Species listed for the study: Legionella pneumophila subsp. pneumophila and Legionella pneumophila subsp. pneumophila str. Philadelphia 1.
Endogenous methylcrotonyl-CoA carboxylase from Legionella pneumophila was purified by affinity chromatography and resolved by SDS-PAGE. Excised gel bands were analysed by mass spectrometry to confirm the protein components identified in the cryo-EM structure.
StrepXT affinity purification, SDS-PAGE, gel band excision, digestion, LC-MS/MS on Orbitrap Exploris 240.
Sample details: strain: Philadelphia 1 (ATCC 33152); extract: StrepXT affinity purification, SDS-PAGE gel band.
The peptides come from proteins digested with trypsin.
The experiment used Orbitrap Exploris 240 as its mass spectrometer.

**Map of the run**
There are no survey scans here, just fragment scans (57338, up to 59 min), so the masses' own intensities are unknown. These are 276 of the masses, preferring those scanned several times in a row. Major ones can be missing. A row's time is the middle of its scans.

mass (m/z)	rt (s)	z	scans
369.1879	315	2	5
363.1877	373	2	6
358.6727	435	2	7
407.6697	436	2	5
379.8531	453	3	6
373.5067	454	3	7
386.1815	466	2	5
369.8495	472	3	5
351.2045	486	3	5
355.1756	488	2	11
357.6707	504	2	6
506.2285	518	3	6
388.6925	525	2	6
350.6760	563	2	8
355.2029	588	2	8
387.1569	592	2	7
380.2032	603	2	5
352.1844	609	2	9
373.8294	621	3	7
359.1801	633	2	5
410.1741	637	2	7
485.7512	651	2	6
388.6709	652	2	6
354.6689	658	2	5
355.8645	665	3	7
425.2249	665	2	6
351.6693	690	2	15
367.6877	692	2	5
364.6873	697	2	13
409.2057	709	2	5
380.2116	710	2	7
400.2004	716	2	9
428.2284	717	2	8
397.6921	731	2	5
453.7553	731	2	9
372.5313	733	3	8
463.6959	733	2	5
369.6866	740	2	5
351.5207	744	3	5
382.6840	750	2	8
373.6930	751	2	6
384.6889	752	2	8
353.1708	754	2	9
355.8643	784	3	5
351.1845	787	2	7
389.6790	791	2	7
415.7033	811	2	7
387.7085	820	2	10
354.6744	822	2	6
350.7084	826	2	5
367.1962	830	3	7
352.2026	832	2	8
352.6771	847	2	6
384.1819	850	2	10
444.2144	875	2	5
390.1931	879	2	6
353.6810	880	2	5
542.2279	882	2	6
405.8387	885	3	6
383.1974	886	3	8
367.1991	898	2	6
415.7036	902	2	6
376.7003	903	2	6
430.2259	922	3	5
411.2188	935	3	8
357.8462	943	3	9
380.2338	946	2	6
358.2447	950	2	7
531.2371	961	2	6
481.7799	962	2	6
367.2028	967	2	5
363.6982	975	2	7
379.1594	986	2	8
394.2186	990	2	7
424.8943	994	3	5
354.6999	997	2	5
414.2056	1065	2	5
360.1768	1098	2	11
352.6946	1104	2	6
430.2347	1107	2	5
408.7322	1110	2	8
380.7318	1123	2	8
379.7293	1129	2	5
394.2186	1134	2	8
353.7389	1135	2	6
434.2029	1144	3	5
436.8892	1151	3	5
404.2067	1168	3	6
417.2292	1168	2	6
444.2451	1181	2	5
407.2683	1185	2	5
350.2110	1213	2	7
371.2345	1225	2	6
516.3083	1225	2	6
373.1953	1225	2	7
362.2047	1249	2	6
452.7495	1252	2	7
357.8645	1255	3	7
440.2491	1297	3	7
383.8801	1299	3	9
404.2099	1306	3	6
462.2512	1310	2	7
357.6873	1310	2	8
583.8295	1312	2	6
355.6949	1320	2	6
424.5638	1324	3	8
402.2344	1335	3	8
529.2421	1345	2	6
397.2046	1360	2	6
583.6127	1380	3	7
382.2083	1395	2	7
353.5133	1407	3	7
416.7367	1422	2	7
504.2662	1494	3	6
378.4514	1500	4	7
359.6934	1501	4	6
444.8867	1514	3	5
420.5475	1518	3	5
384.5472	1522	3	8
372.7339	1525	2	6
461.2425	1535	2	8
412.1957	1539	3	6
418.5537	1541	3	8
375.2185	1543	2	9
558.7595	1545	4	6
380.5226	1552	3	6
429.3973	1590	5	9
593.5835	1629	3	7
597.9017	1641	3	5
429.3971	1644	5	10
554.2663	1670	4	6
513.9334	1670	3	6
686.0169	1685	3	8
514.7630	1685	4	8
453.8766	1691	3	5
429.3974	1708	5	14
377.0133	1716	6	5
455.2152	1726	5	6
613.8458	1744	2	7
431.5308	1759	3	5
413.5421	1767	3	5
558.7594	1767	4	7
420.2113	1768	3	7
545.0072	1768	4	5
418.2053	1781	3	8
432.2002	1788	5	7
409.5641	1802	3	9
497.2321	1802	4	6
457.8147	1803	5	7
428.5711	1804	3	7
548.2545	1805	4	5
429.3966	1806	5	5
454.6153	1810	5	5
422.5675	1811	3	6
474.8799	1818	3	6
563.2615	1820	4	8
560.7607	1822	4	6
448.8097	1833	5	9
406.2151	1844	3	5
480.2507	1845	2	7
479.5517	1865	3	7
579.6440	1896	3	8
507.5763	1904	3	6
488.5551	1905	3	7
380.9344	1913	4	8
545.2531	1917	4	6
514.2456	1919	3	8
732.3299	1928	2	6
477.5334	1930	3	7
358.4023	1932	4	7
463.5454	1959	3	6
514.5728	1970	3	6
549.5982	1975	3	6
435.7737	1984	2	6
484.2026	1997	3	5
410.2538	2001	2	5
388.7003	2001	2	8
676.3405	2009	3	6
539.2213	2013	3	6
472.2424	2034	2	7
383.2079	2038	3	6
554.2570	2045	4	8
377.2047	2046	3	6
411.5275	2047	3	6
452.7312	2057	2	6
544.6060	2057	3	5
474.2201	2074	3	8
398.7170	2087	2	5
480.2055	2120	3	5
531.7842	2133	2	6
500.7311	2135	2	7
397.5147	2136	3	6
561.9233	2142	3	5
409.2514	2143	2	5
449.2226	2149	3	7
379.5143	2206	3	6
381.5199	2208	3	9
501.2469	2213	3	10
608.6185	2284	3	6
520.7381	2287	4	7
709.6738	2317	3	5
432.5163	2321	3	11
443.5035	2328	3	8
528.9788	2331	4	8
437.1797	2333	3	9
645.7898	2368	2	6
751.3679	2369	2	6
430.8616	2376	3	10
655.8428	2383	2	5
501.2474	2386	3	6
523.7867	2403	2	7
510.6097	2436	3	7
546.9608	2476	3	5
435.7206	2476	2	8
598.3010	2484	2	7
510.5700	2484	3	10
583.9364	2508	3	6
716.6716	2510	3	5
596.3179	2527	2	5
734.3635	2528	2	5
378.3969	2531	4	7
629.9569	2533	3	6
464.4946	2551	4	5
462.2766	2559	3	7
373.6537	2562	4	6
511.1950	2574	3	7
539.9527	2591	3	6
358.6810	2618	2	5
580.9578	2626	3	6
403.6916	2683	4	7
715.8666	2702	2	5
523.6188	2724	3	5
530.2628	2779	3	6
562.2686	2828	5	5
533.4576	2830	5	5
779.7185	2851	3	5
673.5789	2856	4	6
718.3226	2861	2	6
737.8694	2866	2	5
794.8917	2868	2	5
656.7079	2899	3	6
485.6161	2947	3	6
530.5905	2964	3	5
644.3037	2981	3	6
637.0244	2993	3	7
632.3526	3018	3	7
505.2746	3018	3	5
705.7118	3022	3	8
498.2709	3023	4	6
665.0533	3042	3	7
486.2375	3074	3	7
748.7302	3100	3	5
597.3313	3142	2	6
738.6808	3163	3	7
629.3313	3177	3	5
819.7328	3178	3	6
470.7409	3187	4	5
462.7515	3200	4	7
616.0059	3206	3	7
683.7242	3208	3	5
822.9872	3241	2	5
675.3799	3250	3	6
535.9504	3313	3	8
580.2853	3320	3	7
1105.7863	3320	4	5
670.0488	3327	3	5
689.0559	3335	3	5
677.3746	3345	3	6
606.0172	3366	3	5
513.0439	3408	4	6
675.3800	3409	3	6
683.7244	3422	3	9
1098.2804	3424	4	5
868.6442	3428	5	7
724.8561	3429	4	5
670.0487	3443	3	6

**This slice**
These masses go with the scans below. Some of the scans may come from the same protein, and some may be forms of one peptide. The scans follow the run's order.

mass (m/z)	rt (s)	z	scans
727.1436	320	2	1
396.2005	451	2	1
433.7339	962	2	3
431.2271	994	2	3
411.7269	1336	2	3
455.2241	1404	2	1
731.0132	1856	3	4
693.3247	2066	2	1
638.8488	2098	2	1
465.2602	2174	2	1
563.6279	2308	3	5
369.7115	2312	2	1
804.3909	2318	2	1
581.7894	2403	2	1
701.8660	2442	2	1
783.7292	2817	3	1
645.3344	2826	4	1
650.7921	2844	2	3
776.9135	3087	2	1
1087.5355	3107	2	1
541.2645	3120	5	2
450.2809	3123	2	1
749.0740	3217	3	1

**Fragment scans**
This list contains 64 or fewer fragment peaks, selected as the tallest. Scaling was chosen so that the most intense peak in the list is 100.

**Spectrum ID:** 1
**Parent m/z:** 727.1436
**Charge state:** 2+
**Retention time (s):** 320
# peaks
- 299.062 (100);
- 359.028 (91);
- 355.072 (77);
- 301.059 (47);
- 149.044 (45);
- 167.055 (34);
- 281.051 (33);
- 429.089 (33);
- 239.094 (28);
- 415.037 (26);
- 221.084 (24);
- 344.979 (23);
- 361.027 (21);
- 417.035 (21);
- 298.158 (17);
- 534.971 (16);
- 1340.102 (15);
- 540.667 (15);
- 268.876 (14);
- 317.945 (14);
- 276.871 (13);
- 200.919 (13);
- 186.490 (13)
Interpretation: no reliable match

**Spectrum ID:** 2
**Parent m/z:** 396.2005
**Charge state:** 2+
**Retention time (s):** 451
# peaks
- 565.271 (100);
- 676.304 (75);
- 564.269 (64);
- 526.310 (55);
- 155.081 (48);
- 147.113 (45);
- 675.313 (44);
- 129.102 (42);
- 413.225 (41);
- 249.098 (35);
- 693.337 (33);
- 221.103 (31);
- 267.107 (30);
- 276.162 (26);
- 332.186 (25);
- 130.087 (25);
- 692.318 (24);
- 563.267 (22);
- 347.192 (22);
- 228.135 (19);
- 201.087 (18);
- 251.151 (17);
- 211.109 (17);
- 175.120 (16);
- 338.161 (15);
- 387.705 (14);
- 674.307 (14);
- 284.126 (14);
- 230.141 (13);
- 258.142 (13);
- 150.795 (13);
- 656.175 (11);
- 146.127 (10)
Interpretation: unknown

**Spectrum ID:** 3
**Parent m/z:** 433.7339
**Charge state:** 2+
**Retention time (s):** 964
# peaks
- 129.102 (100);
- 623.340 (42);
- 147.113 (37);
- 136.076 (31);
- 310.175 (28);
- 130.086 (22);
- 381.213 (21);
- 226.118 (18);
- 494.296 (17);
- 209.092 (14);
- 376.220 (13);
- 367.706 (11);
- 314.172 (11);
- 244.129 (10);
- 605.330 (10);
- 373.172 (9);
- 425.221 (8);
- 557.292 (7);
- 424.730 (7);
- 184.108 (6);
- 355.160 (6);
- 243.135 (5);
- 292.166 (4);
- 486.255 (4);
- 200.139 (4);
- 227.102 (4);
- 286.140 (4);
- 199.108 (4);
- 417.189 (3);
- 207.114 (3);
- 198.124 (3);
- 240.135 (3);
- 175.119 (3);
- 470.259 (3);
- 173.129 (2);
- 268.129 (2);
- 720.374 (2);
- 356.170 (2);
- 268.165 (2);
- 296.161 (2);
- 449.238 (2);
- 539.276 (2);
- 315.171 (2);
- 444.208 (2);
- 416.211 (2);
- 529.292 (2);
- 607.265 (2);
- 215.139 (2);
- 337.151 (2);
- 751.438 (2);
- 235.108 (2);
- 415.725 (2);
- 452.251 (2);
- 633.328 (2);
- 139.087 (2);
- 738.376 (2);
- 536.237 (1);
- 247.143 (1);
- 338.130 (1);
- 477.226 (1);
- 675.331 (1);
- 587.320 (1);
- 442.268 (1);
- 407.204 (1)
Interpretation: KEIDFSK
Certainty: 0.35
Other contenders: KEDIFSK, 0.30; DKSFELK, 0.05
Peak labels for the leading candidate: 129.102: y1-H2O, 130.086: y1-NH3, 147.113: y1, 240.135: b2-H2O, 296.161: y5-H2O²⁺, 381.213: y3, 424.730: precursor-H2O²⁺, 425.221: precursor-NH3²⁺, 486.255: b4, 605.330: a5, 633.328: b5

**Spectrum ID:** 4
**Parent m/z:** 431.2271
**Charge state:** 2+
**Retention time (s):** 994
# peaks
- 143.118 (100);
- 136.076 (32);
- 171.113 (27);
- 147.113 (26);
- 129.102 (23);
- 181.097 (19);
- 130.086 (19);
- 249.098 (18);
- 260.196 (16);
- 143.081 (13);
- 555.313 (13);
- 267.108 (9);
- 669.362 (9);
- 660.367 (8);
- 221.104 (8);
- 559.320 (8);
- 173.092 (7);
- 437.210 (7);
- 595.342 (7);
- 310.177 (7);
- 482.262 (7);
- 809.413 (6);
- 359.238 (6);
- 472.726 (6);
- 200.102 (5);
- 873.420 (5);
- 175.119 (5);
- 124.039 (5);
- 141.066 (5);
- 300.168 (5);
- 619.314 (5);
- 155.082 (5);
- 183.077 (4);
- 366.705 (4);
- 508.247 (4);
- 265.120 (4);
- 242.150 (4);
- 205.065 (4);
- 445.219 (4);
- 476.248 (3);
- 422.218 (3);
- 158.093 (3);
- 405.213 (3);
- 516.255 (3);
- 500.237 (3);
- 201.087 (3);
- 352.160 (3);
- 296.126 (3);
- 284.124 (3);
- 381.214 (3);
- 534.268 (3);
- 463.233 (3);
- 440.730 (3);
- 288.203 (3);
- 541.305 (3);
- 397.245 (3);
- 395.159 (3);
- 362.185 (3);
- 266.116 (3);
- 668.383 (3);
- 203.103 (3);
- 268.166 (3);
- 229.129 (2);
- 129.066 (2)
Interpretation: EHLTAYK
Certainty: 0.99
Other contenders: none close
Peak labels: 129.102: y1-H2O, 130.086: y1-NH3, 136.076: Y immonium, 147.113: y1, 249.098: b2-H2O, 267.108: b2, 310.177: y2, 362.185: b3-H2O, 366.705: y6²⁺, 381.214: y3, 422.218: precursor-H2O²⁺, 463.233: b4-H2O, 482.262: y4, 534.268: b5-H2O, 595.342: y5

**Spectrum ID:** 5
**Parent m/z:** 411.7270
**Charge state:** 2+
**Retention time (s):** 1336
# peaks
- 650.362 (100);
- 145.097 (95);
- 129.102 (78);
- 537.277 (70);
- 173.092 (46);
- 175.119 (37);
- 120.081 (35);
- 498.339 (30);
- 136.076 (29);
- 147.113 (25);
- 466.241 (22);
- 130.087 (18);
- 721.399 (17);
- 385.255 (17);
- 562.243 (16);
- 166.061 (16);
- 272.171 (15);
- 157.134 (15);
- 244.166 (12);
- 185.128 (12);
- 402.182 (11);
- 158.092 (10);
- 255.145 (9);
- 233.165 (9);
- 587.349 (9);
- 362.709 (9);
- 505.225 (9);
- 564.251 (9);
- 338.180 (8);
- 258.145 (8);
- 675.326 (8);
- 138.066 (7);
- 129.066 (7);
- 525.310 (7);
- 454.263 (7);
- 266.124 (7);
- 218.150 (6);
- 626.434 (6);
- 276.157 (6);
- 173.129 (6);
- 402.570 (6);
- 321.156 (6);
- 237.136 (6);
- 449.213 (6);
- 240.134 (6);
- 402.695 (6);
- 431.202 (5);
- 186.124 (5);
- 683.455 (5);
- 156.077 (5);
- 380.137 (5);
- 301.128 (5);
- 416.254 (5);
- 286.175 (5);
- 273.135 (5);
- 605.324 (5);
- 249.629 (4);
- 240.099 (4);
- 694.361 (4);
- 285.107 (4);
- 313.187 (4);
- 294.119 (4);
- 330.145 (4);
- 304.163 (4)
Interpretation: ATLAAYGR
Certainty: 0.85
Other contenders: none close
Peak labels: 136.076: Y immonium, 145.097: a2, 157.134: LA-CO internal, 158.092: y1-NH3, 173.092: b2, 175.119: y1, 185.128: LA internal, 286.175: b3, 449.213: y4-NH3, 466.241: y4, 537.277: y5, 650.362: y6

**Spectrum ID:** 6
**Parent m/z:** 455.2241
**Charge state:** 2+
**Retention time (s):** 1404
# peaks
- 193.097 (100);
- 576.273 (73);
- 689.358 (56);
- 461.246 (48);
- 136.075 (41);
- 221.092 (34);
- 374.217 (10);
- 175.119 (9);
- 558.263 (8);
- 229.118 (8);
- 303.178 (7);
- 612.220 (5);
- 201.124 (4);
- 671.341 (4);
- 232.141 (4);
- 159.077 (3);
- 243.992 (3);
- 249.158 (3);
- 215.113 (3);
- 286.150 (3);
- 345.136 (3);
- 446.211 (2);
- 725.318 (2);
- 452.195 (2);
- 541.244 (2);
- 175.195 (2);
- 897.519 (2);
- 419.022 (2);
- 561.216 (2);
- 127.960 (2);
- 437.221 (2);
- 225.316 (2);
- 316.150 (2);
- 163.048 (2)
Interpretation: unidentified

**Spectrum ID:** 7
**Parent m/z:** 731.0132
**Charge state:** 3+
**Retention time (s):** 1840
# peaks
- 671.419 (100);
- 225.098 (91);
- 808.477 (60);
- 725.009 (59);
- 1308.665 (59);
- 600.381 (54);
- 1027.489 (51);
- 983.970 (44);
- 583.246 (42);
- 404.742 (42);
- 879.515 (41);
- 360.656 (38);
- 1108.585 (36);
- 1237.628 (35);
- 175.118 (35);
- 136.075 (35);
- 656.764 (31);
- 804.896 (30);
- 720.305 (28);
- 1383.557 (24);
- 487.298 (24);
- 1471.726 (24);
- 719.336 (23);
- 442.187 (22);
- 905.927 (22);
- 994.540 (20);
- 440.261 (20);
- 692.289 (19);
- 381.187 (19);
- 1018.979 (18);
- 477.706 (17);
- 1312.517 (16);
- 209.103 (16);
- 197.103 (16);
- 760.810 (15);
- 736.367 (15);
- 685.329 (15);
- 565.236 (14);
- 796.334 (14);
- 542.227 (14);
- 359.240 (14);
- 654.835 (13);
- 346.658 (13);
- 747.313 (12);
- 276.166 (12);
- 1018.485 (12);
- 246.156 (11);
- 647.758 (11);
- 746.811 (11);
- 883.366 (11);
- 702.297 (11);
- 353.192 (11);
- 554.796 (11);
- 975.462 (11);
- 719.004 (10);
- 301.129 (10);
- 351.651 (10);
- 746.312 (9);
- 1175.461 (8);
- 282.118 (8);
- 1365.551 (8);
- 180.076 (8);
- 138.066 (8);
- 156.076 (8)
Interpretation: HSGVSDHYAENDAHALQLAR
Certainty: 0.75
Other contenders: none close
Peak labels: 136.075: Y immonium, 175.118: y1, 197.103: a2, 209.103: AH internal, 225.098: b2, 246.156: y2, 282.118: b3, 301.129: HY internal, 351.651: b7-H2O²⁺, 353.192: a4, 359.240: y3, 360.656: b7²⁺, 381.187: b4, 404.742: y7²⁺, 440.261: y8²⁺, 442.187: b8²⁺, 477.706: b9²⁺, 487.298: y4, 542.227: b10²⁺, 554.796: y10²⁺, 565.236: b6-H2O, 583.246: b6, 600.381: y5, 647.758: b12-H2O²⁺, 654.835: y12²⁺, 656.764: b12²⁺, 671.419: y6, 685.329: y19³⁺, 702.297: b7-H2O, 720.305: b7, 725.009: precursor-H2O³⁺, 736.367: y13²⁺, 760.810: b14²⁺, 796.334: b15²⁺, 804.896: y14²⁺, 808.477: y7, 879.515: y8, 883.366: b8, 905.927: y16²⁺, 975.462: y18-NH3²⁺, 983.970: y18²⁺, 994.540: y9, 1018.485: y19-H2O²⁺, 1018.979: y19-NH3²⁺, 1027.489: y19²⁺, 1108.585: y10, 1237.628: y11, 1308.665: y12, 1312.517: b12, 1365.551: b13-H2O, 1383.557: b13, 1471.726: y13

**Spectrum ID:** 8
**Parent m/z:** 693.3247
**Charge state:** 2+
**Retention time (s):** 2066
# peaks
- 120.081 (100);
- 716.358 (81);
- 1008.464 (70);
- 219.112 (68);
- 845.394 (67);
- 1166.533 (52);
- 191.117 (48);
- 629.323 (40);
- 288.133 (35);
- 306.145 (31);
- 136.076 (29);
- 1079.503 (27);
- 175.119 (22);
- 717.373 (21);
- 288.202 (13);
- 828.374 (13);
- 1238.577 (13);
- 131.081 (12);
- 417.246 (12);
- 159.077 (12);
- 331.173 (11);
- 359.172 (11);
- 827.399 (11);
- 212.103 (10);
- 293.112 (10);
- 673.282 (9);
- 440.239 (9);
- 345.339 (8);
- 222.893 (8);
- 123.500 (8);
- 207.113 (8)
Interpretation: FASAYESPDELR at M+1
Certainty: 0.99
Other contenders: none close
Peak labels: 120.081: F immonium, 131.081: AS-CO internal, 136.076: Y immonium, 159.077: AS internal, 175.119: y1, 191.117: a2, 219.112: b2, 288.133: b3-H2O, 288.202: y2, 293.112: YE internal, 306.145: b3, 359.172: b4-H2O, 417.246: y3, 629.323: y5, 716.358: y6, 828.374: y7-NH3, 845.394: y7, 1008.464: y8, 1079.503: y9, 1166.533: y10

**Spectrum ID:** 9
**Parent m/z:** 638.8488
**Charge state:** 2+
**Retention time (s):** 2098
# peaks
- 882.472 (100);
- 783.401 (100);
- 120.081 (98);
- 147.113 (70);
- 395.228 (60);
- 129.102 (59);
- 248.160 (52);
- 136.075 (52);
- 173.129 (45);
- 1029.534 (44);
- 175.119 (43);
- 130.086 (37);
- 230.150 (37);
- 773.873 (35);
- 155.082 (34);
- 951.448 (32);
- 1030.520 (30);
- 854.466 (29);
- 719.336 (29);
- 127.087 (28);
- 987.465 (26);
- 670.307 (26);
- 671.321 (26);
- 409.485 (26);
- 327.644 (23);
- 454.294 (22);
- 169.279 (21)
Interpretation: RPDETALVFTK
Certainty: 0.90
Other contenders: none close
Peak labels: 120.081: F immonium, 129.102: y1-H2O, 130.086: y1-NH3, 147.113: y1, 230.150: y2-H2O, 248.160: y2, 395.228: y3, 670.307: b6, 783.401: b7, 854.466: a8, 882.472: b8, 1029.534: b9

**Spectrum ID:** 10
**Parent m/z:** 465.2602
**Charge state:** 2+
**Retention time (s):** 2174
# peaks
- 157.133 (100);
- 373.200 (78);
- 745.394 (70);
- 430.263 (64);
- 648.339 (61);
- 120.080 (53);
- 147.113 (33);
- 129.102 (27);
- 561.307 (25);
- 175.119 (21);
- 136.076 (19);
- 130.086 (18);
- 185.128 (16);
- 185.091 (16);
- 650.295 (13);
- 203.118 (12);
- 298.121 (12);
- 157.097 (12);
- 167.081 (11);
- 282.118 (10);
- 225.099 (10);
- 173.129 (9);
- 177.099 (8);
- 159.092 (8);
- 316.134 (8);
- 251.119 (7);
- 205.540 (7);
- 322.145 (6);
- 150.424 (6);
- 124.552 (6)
Interpretation: ALPSMPSVK
Certainty: 0.90
Other contenders: none close
Peak labels: 129.102: y1-H2O, 130.086: y1-NH3, 147.113: y1, 157.097: PS-CO internal, 157.133: a2, 167.081: PS-H2O internal, 185.091: PS internal, 185.128: b2, 298.121: PSM-H2O internal, 316.134: PSM internal, 373.200: y7²⁺, 430.263: y4, 561.307: y5, 648.339: y6, 745.394: y7

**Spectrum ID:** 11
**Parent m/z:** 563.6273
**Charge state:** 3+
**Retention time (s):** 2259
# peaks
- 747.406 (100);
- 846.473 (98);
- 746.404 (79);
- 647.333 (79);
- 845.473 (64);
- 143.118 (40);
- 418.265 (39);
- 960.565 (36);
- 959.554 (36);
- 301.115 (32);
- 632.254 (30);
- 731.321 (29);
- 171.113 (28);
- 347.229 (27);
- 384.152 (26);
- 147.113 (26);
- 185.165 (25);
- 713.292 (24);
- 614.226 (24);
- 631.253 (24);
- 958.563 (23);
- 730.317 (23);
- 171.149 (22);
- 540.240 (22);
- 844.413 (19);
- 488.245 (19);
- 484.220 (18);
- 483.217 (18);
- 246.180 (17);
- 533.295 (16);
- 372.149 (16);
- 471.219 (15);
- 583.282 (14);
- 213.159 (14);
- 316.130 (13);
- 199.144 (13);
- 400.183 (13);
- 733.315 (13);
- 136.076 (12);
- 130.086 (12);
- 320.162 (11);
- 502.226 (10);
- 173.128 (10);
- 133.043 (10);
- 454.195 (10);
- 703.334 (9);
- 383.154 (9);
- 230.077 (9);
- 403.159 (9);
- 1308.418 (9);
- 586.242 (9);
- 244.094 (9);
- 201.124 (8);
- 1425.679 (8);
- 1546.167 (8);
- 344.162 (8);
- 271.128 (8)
Interpretation: no reliable match
Seems to contain ions of: VAGNEC[+57.0215]VIVVNDATVK [z=3] - 147.113: y1, 171.113: b2, 246.180: y2, 347.229: y3, 418.265: y4, 471.219: b5, 533.295: y5, 631.253: b6, 647.333: y6, 730.317: b7, 746.404: y7, 845.473: y8, 958.563: y9

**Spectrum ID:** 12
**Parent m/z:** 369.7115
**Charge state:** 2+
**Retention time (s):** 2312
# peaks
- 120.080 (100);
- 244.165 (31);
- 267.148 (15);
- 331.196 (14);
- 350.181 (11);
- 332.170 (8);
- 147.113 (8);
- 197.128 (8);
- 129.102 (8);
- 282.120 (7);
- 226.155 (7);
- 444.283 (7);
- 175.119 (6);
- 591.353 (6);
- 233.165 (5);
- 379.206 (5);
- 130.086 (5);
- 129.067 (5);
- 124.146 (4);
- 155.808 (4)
Interpretation: unidentified

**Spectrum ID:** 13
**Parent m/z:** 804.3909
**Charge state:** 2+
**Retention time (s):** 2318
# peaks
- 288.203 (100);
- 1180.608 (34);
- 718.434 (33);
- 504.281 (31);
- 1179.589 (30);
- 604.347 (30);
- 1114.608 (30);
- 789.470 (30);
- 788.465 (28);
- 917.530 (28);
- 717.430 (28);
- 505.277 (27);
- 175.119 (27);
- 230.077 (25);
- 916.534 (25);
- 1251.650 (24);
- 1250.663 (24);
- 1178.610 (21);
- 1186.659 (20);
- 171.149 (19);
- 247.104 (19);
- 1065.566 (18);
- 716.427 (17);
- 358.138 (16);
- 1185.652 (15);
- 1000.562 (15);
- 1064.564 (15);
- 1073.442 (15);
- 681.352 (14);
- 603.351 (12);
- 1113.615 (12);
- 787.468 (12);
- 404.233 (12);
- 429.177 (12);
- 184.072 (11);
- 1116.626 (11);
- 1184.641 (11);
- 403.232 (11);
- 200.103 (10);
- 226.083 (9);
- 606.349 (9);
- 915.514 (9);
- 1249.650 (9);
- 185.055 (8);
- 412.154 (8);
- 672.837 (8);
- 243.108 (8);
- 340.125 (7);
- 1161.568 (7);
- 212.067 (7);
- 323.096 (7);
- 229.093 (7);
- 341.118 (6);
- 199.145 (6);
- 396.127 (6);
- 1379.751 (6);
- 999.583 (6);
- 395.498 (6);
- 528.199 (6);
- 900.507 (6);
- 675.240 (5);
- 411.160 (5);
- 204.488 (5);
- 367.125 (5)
Interpretation: no reliable match

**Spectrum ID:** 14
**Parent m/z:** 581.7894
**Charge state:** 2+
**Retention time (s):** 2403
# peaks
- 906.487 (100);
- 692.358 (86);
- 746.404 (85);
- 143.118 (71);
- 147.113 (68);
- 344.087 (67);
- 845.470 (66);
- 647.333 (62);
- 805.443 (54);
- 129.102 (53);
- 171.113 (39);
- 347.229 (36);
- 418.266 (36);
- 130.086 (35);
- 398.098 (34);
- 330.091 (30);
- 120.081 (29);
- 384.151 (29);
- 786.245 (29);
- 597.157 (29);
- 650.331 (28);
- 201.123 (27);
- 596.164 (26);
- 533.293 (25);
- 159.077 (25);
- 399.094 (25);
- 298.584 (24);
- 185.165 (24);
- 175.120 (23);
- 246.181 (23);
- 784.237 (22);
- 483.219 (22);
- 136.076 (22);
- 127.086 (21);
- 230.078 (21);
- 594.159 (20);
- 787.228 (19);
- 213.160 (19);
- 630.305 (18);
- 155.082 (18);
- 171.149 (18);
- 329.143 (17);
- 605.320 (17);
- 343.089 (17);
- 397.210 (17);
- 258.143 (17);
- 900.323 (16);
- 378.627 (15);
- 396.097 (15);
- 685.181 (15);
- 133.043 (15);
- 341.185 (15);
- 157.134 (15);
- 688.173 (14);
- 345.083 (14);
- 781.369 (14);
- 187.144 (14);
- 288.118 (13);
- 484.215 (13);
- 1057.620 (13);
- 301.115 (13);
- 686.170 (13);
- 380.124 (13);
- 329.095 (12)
Interpretation: GPQVMPGYWK
Certainty: 0.65
Other contenders: none close
Peak labels: 127.086: a2, 129.102: y1-H2O, 130.086: y1-NH3, 136.076: Y immonium, 147.113: y1, 155.082: b2, 650.331: y5, 781.369: y6

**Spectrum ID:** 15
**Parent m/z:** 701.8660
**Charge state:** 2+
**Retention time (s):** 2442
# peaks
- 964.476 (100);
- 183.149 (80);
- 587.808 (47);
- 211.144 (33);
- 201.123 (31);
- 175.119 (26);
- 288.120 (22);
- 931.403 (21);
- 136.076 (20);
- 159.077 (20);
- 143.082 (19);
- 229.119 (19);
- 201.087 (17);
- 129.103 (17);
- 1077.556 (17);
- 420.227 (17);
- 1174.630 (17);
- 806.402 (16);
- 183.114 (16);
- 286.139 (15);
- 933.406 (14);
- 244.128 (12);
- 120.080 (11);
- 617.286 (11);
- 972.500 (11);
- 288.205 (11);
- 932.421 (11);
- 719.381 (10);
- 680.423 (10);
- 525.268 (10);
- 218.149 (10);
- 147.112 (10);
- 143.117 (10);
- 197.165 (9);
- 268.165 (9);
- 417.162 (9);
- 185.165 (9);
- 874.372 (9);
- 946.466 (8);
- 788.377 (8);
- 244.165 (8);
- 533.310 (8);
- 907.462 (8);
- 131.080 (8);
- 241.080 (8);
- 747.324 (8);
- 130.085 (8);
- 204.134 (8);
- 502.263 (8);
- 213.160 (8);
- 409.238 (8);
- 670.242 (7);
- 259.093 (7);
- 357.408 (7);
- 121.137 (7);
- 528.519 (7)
Interpretation: EVPIGTSGELC[+57.0215]IK
Certainty: 0.99
Other contenders: none close
Peak labels: 129.103: y1-H2O, 130.085: y1-NH3, 147.112: y1, 201.123: a2, 229.119: b2, 268.165: PIG internal, 420.227: y3, 533.310: y4, 587.808: y11²⁺, 719.381: y6, 806.402: y7, 907.462: y8, 946.466: y9-H2O, 964.476: y9, 1077.556: y10, 1174.630: y11

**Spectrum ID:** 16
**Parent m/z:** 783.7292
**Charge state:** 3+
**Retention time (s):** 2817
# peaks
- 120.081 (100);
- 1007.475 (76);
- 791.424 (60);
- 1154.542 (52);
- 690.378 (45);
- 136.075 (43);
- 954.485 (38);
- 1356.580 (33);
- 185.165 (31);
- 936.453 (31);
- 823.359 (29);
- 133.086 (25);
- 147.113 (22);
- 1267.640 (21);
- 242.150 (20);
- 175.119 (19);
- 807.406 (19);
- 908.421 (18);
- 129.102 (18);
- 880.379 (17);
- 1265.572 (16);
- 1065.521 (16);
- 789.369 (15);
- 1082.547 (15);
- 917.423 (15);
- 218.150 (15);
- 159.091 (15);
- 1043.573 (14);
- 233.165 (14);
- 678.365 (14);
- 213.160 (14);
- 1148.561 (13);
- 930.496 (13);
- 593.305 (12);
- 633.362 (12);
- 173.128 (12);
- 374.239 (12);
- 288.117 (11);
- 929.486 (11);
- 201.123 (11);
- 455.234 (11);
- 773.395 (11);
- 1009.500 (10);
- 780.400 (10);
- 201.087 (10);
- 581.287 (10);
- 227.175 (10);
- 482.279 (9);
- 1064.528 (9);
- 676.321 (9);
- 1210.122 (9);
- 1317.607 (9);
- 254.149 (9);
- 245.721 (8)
Interpretation: VELNHDDIAFLQYTGGTTGVAK
Certainty: 0.98
Other contenders: none close
Peak labels: 120.081: F immonium, 129.102: y1-H2O, 136.075: Y immonium, 147.113: y1, 201.123: a2, 218.150: y2, 242.150: LQ internal, 374.239: y4, 593.305: b5, 633.362: y7, 690.378: y8, 791.424: y9, 823.359: b7, 936.453: b8, 954.485: y10, 1007.475: b9, 1064.528: y11-H2O, 1065.521: y11-NH3, 1082.547: y11, 1154.542: b10, 1267.640: b11

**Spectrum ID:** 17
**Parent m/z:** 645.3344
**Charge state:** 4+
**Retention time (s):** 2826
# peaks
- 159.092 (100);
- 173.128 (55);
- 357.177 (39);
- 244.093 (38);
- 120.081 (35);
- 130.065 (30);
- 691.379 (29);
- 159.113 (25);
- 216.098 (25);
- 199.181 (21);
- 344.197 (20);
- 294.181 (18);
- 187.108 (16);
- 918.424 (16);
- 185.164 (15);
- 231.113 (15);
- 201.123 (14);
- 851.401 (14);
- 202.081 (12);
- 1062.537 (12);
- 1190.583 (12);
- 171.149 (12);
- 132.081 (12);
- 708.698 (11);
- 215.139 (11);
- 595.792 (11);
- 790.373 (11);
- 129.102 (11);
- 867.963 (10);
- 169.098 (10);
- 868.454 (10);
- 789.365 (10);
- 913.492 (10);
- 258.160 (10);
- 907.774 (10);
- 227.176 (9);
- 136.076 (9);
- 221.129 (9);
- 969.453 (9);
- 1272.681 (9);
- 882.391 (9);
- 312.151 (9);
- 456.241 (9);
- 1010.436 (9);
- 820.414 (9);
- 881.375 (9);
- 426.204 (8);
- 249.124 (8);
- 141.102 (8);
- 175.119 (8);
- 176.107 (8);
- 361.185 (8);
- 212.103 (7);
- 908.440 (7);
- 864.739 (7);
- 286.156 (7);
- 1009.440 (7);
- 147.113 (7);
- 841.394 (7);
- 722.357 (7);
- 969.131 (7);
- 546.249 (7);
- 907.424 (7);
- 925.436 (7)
Interpretation: NELVPAGYPHVEPLEIEPGKDFK
Certainty: 0.90
Other contenders: none close
Peak labels: 120.081: F immonium, 129.102: y1-H2O, 136.076: Y immonium, 147.113: y1, 216.098: a2, 244.093: b2, 294.181: y2, 357.177: b3, 456.241: b4, 691.379: y6, 820.414: y7, 867.963: y15²⁺, 1062.537: y9, 1272.681: y11

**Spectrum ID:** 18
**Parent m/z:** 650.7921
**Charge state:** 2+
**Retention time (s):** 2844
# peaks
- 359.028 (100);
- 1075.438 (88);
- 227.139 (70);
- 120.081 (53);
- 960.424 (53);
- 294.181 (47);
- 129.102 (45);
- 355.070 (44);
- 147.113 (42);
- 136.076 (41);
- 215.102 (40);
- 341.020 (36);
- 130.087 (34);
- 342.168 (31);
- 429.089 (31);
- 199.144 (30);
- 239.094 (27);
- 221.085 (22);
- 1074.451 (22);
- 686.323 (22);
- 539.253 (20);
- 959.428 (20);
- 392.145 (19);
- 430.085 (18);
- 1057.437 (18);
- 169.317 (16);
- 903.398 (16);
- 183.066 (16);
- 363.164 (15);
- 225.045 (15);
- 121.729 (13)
Interpretation: unassigned

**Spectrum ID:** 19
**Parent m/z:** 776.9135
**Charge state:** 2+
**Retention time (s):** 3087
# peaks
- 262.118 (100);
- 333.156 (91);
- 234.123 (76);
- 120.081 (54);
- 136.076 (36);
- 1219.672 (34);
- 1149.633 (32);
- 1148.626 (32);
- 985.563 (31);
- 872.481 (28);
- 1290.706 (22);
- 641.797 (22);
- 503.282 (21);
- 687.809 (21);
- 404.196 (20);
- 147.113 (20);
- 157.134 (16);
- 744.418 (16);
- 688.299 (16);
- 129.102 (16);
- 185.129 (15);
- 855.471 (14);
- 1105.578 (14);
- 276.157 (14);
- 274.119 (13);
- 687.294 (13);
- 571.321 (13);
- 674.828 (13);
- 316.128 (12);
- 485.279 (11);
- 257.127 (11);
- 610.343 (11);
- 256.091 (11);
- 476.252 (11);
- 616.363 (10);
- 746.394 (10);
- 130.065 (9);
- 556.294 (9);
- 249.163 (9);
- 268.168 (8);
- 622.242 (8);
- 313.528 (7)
Interpretation: NFAAYLQQLNLEK at M+1
Certainty: 0.99
Other contenders: none close
Peak labels: 120.081: F immonium, 129.102: y1-H2O, 136.076: Y immonium, 147.113: y1, 234.123: a2, 257.127: QQ internal, 262.118: b2, 276.157: y2, 316.128: b3-NH3, 333.156: b3, 404.196: b4, 476.252: AYLQ internal, 485.279: y4-H2O, 503.282: y4, 610.343: y10²⁺, 616.363: y5, 744.418: y6, 855.471: y7-NH3, 872.481: y7, 985.563: y8, 1148.626: y9, 1149.633: y9 isotope, 1219.672: y10, 1290.706: y11

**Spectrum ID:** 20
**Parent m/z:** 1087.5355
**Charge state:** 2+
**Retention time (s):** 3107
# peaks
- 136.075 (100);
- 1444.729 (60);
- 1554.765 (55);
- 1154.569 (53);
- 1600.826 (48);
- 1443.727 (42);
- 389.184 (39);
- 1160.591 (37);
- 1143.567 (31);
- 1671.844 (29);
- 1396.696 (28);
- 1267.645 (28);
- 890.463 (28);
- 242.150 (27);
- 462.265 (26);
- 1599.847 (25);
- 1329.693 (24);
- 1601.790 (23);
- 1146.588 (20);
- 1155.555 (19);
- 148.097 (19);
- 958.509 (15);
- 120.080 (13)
Interpretation: AAYSNLGTEITYAELDSLSR
Certainty: 0.90
Other contenders: none close
Peak labels: 136.075: Y immonium, 462.265: y4, 890.463: y8, 1154.569: y10, 1267.645: y11, 1396.696: y12, 1554.765: y14

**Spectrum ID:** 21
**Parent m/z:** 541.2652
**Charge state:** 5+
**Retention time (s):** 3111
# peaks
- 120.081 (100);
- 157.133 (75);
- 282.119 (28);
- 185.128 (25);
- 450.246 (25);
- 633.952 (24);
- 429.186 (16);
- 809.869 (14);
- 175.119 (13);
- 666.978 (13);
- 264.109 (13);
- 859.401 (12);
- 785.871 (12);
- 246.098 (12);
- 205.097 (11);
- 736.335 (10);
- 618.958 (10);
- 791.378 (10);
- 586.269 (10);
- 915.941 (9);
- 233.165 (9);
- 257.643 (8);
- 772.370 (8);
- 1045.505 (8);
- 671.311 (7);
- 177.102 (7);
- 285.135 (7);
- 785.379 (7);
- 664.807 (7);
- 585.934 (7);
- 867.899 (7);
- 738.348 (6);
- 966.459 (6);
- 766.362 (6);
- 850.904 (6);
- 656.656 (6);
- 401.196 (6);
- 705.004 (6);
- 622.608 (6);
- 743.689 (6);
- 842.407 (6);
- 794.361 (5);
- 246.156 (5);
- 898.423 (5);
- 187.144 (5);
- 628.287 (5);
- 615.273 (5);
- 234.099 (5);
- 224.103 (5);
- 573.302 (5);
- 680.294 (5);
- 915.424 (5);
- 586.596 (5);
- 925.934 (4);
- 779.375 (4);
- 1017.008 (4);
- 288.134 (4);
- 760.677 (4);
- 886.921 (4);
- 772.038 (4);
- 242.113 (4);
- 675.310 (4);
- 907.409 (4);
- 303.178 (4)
Interpretation: unassigned

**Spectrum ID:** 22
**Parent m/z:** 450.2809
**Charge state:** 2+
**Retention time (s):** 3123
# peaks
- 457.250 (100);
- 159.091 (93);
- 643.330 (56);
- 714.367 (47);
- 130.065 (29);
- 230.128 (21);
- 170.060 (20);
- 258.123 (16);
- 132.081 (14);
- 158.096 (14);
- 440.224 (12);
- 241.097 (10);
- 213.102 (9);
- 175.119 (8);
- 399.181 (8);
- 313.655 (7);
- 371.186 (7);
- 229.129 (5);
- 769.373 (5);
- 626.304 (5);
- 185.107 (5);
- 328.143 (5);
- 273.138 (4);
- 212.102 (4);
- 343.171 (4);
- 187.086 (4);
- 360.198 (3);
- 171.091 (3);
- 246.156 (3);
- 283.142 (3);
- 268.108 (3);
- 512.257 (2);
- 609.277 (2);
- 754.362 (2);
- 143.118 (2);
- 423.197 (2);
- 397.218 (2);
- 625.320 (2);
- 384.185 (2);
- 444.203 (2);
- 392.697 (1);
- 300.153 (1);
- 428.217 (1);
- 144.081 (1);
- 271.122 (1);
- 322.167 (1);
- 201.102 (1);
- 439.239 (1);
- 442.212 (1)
Interpretation: VADAVAILK
Certainty: 0.50
Other contenders: none close
Peak labels: 143.118: a2

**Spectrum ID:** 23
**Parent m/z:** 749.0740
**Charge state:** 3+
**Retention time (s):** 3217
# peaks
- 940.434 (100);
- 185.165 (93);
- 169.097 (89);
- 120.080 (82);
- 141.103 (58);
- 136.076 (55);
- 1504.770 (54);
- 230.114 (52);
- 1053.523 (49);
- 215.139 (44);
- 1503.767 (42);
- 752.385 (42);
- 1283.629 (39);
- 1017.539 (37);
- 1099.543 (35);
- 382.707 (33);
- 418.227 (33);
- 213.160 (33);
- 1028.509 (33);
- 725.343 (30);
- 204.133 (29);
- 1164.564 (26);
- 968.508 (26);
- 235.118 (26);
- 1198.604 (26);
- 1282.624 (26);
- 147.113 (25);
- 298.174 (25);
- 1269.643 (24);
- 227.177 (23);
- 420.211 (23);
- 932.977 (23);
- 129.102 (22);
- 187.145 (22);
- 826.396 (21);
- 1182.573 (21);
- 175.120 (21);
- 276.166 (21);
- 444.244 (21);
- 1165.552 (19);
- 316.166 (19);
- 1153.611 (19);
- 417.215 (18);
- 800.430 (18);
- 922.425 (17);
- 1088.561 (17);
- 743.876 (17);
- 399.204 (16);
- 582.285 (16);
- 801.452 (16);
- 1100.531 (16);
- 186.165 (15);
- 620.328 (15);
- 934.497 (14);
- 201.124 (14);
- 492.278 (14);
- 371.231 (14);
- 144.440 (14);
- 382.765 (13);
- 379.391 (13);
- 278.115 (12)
Interpretation: LVPAFTIPHAVAFNYALSEGK
Certainty: 0.99
Other contenders: none close
Peak labels: 120.080: F immonium, 129.102: y1-H2O, 136.076: Y immonium, 147.113: y1, 185.165: a2, 204.133: y2, 213.160: b2, 316.166: PAF internal, 417.215: PAFT internal, 420.211: y4, 743.876: y14-NH3²⁺, 752.385: y14²⁺, 932.977: y17²⁺, 968.508: y18²⁺, 1028.509: y9, 1099.543: y10, 1198.604: y11, 1269.643: y12, 1503.767: y14, 1504.770: y14 isotope

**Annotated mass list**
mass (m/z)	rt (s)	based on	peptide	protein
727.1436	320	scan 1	unknown	-
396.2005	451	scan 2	unknown	-
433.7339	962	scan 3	KEIDFSK (only a guess)	fadD-1, if the peptide is right
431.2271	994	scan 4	EHLTAYK	fadD-1
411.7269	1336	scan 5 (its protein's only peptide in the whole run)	ATLAAYGR	yfcG (rests on one peptide)
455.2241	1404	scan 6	unknown	-
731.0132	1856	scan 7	HSGVSDHYAENDAHALQLAR (uncertain)	-
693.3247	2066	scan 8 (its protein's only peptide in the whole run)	FASAYESPDELR at M+1	tig (rests on one peptide)
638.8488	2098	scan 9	RPDETALVFTK	fadD-1
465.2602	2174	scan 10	ALPSMPSVK	fadD-1
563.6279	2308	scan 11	unknown	-
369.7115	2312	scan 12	unknown	-
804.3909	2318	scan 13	unknown	-
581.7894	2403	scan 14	GPQVMPGYWK (uncertain)	fadD-1, if the peptide is right
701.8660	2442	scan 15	EVPIGTSGELC[+57.0215]IK	fadD-1
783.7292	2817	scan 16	VELNHDDIAFLQYTGGTTGVAK	fadD-1
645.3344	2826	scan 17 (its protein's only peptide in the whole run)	NELVPAGYPHVEPLEIEPGKDFK	tig (rests on one peptide)
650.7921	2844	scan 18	unknown	-
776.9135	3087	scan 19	NFAAYLQQLNLEK at M+1	fadD-1
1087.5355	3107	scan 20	AAYSNLGTEITYAELDSLSR	fadD-1
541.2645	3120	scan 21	unknown	-
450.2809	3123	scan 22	VADAVAILK (uncertain)	rplA, if the peptide is right
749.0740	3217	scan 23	LVPAFTIPHAVAFNYALSEGK	fadD-1

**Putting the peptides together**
- Scans 4, 9, 10, 15, 16, 19, 20 and 23: 8 peptides of Long-chain-fatty-acid--CoA ligase (fadD-1, Q5ZV86). These scans cover residues 40-72, 137-145, 174-194, 201-222, 398-410, 421-431 and 520-526 of its 569 residues. Scans 3 and 14 may belong here too.
- Scans 8 and 17: 2 peptides of Trigger factor (tig, Q5ZUD8). These scans cover residues 82-104 and 378-389 of its 443 residues.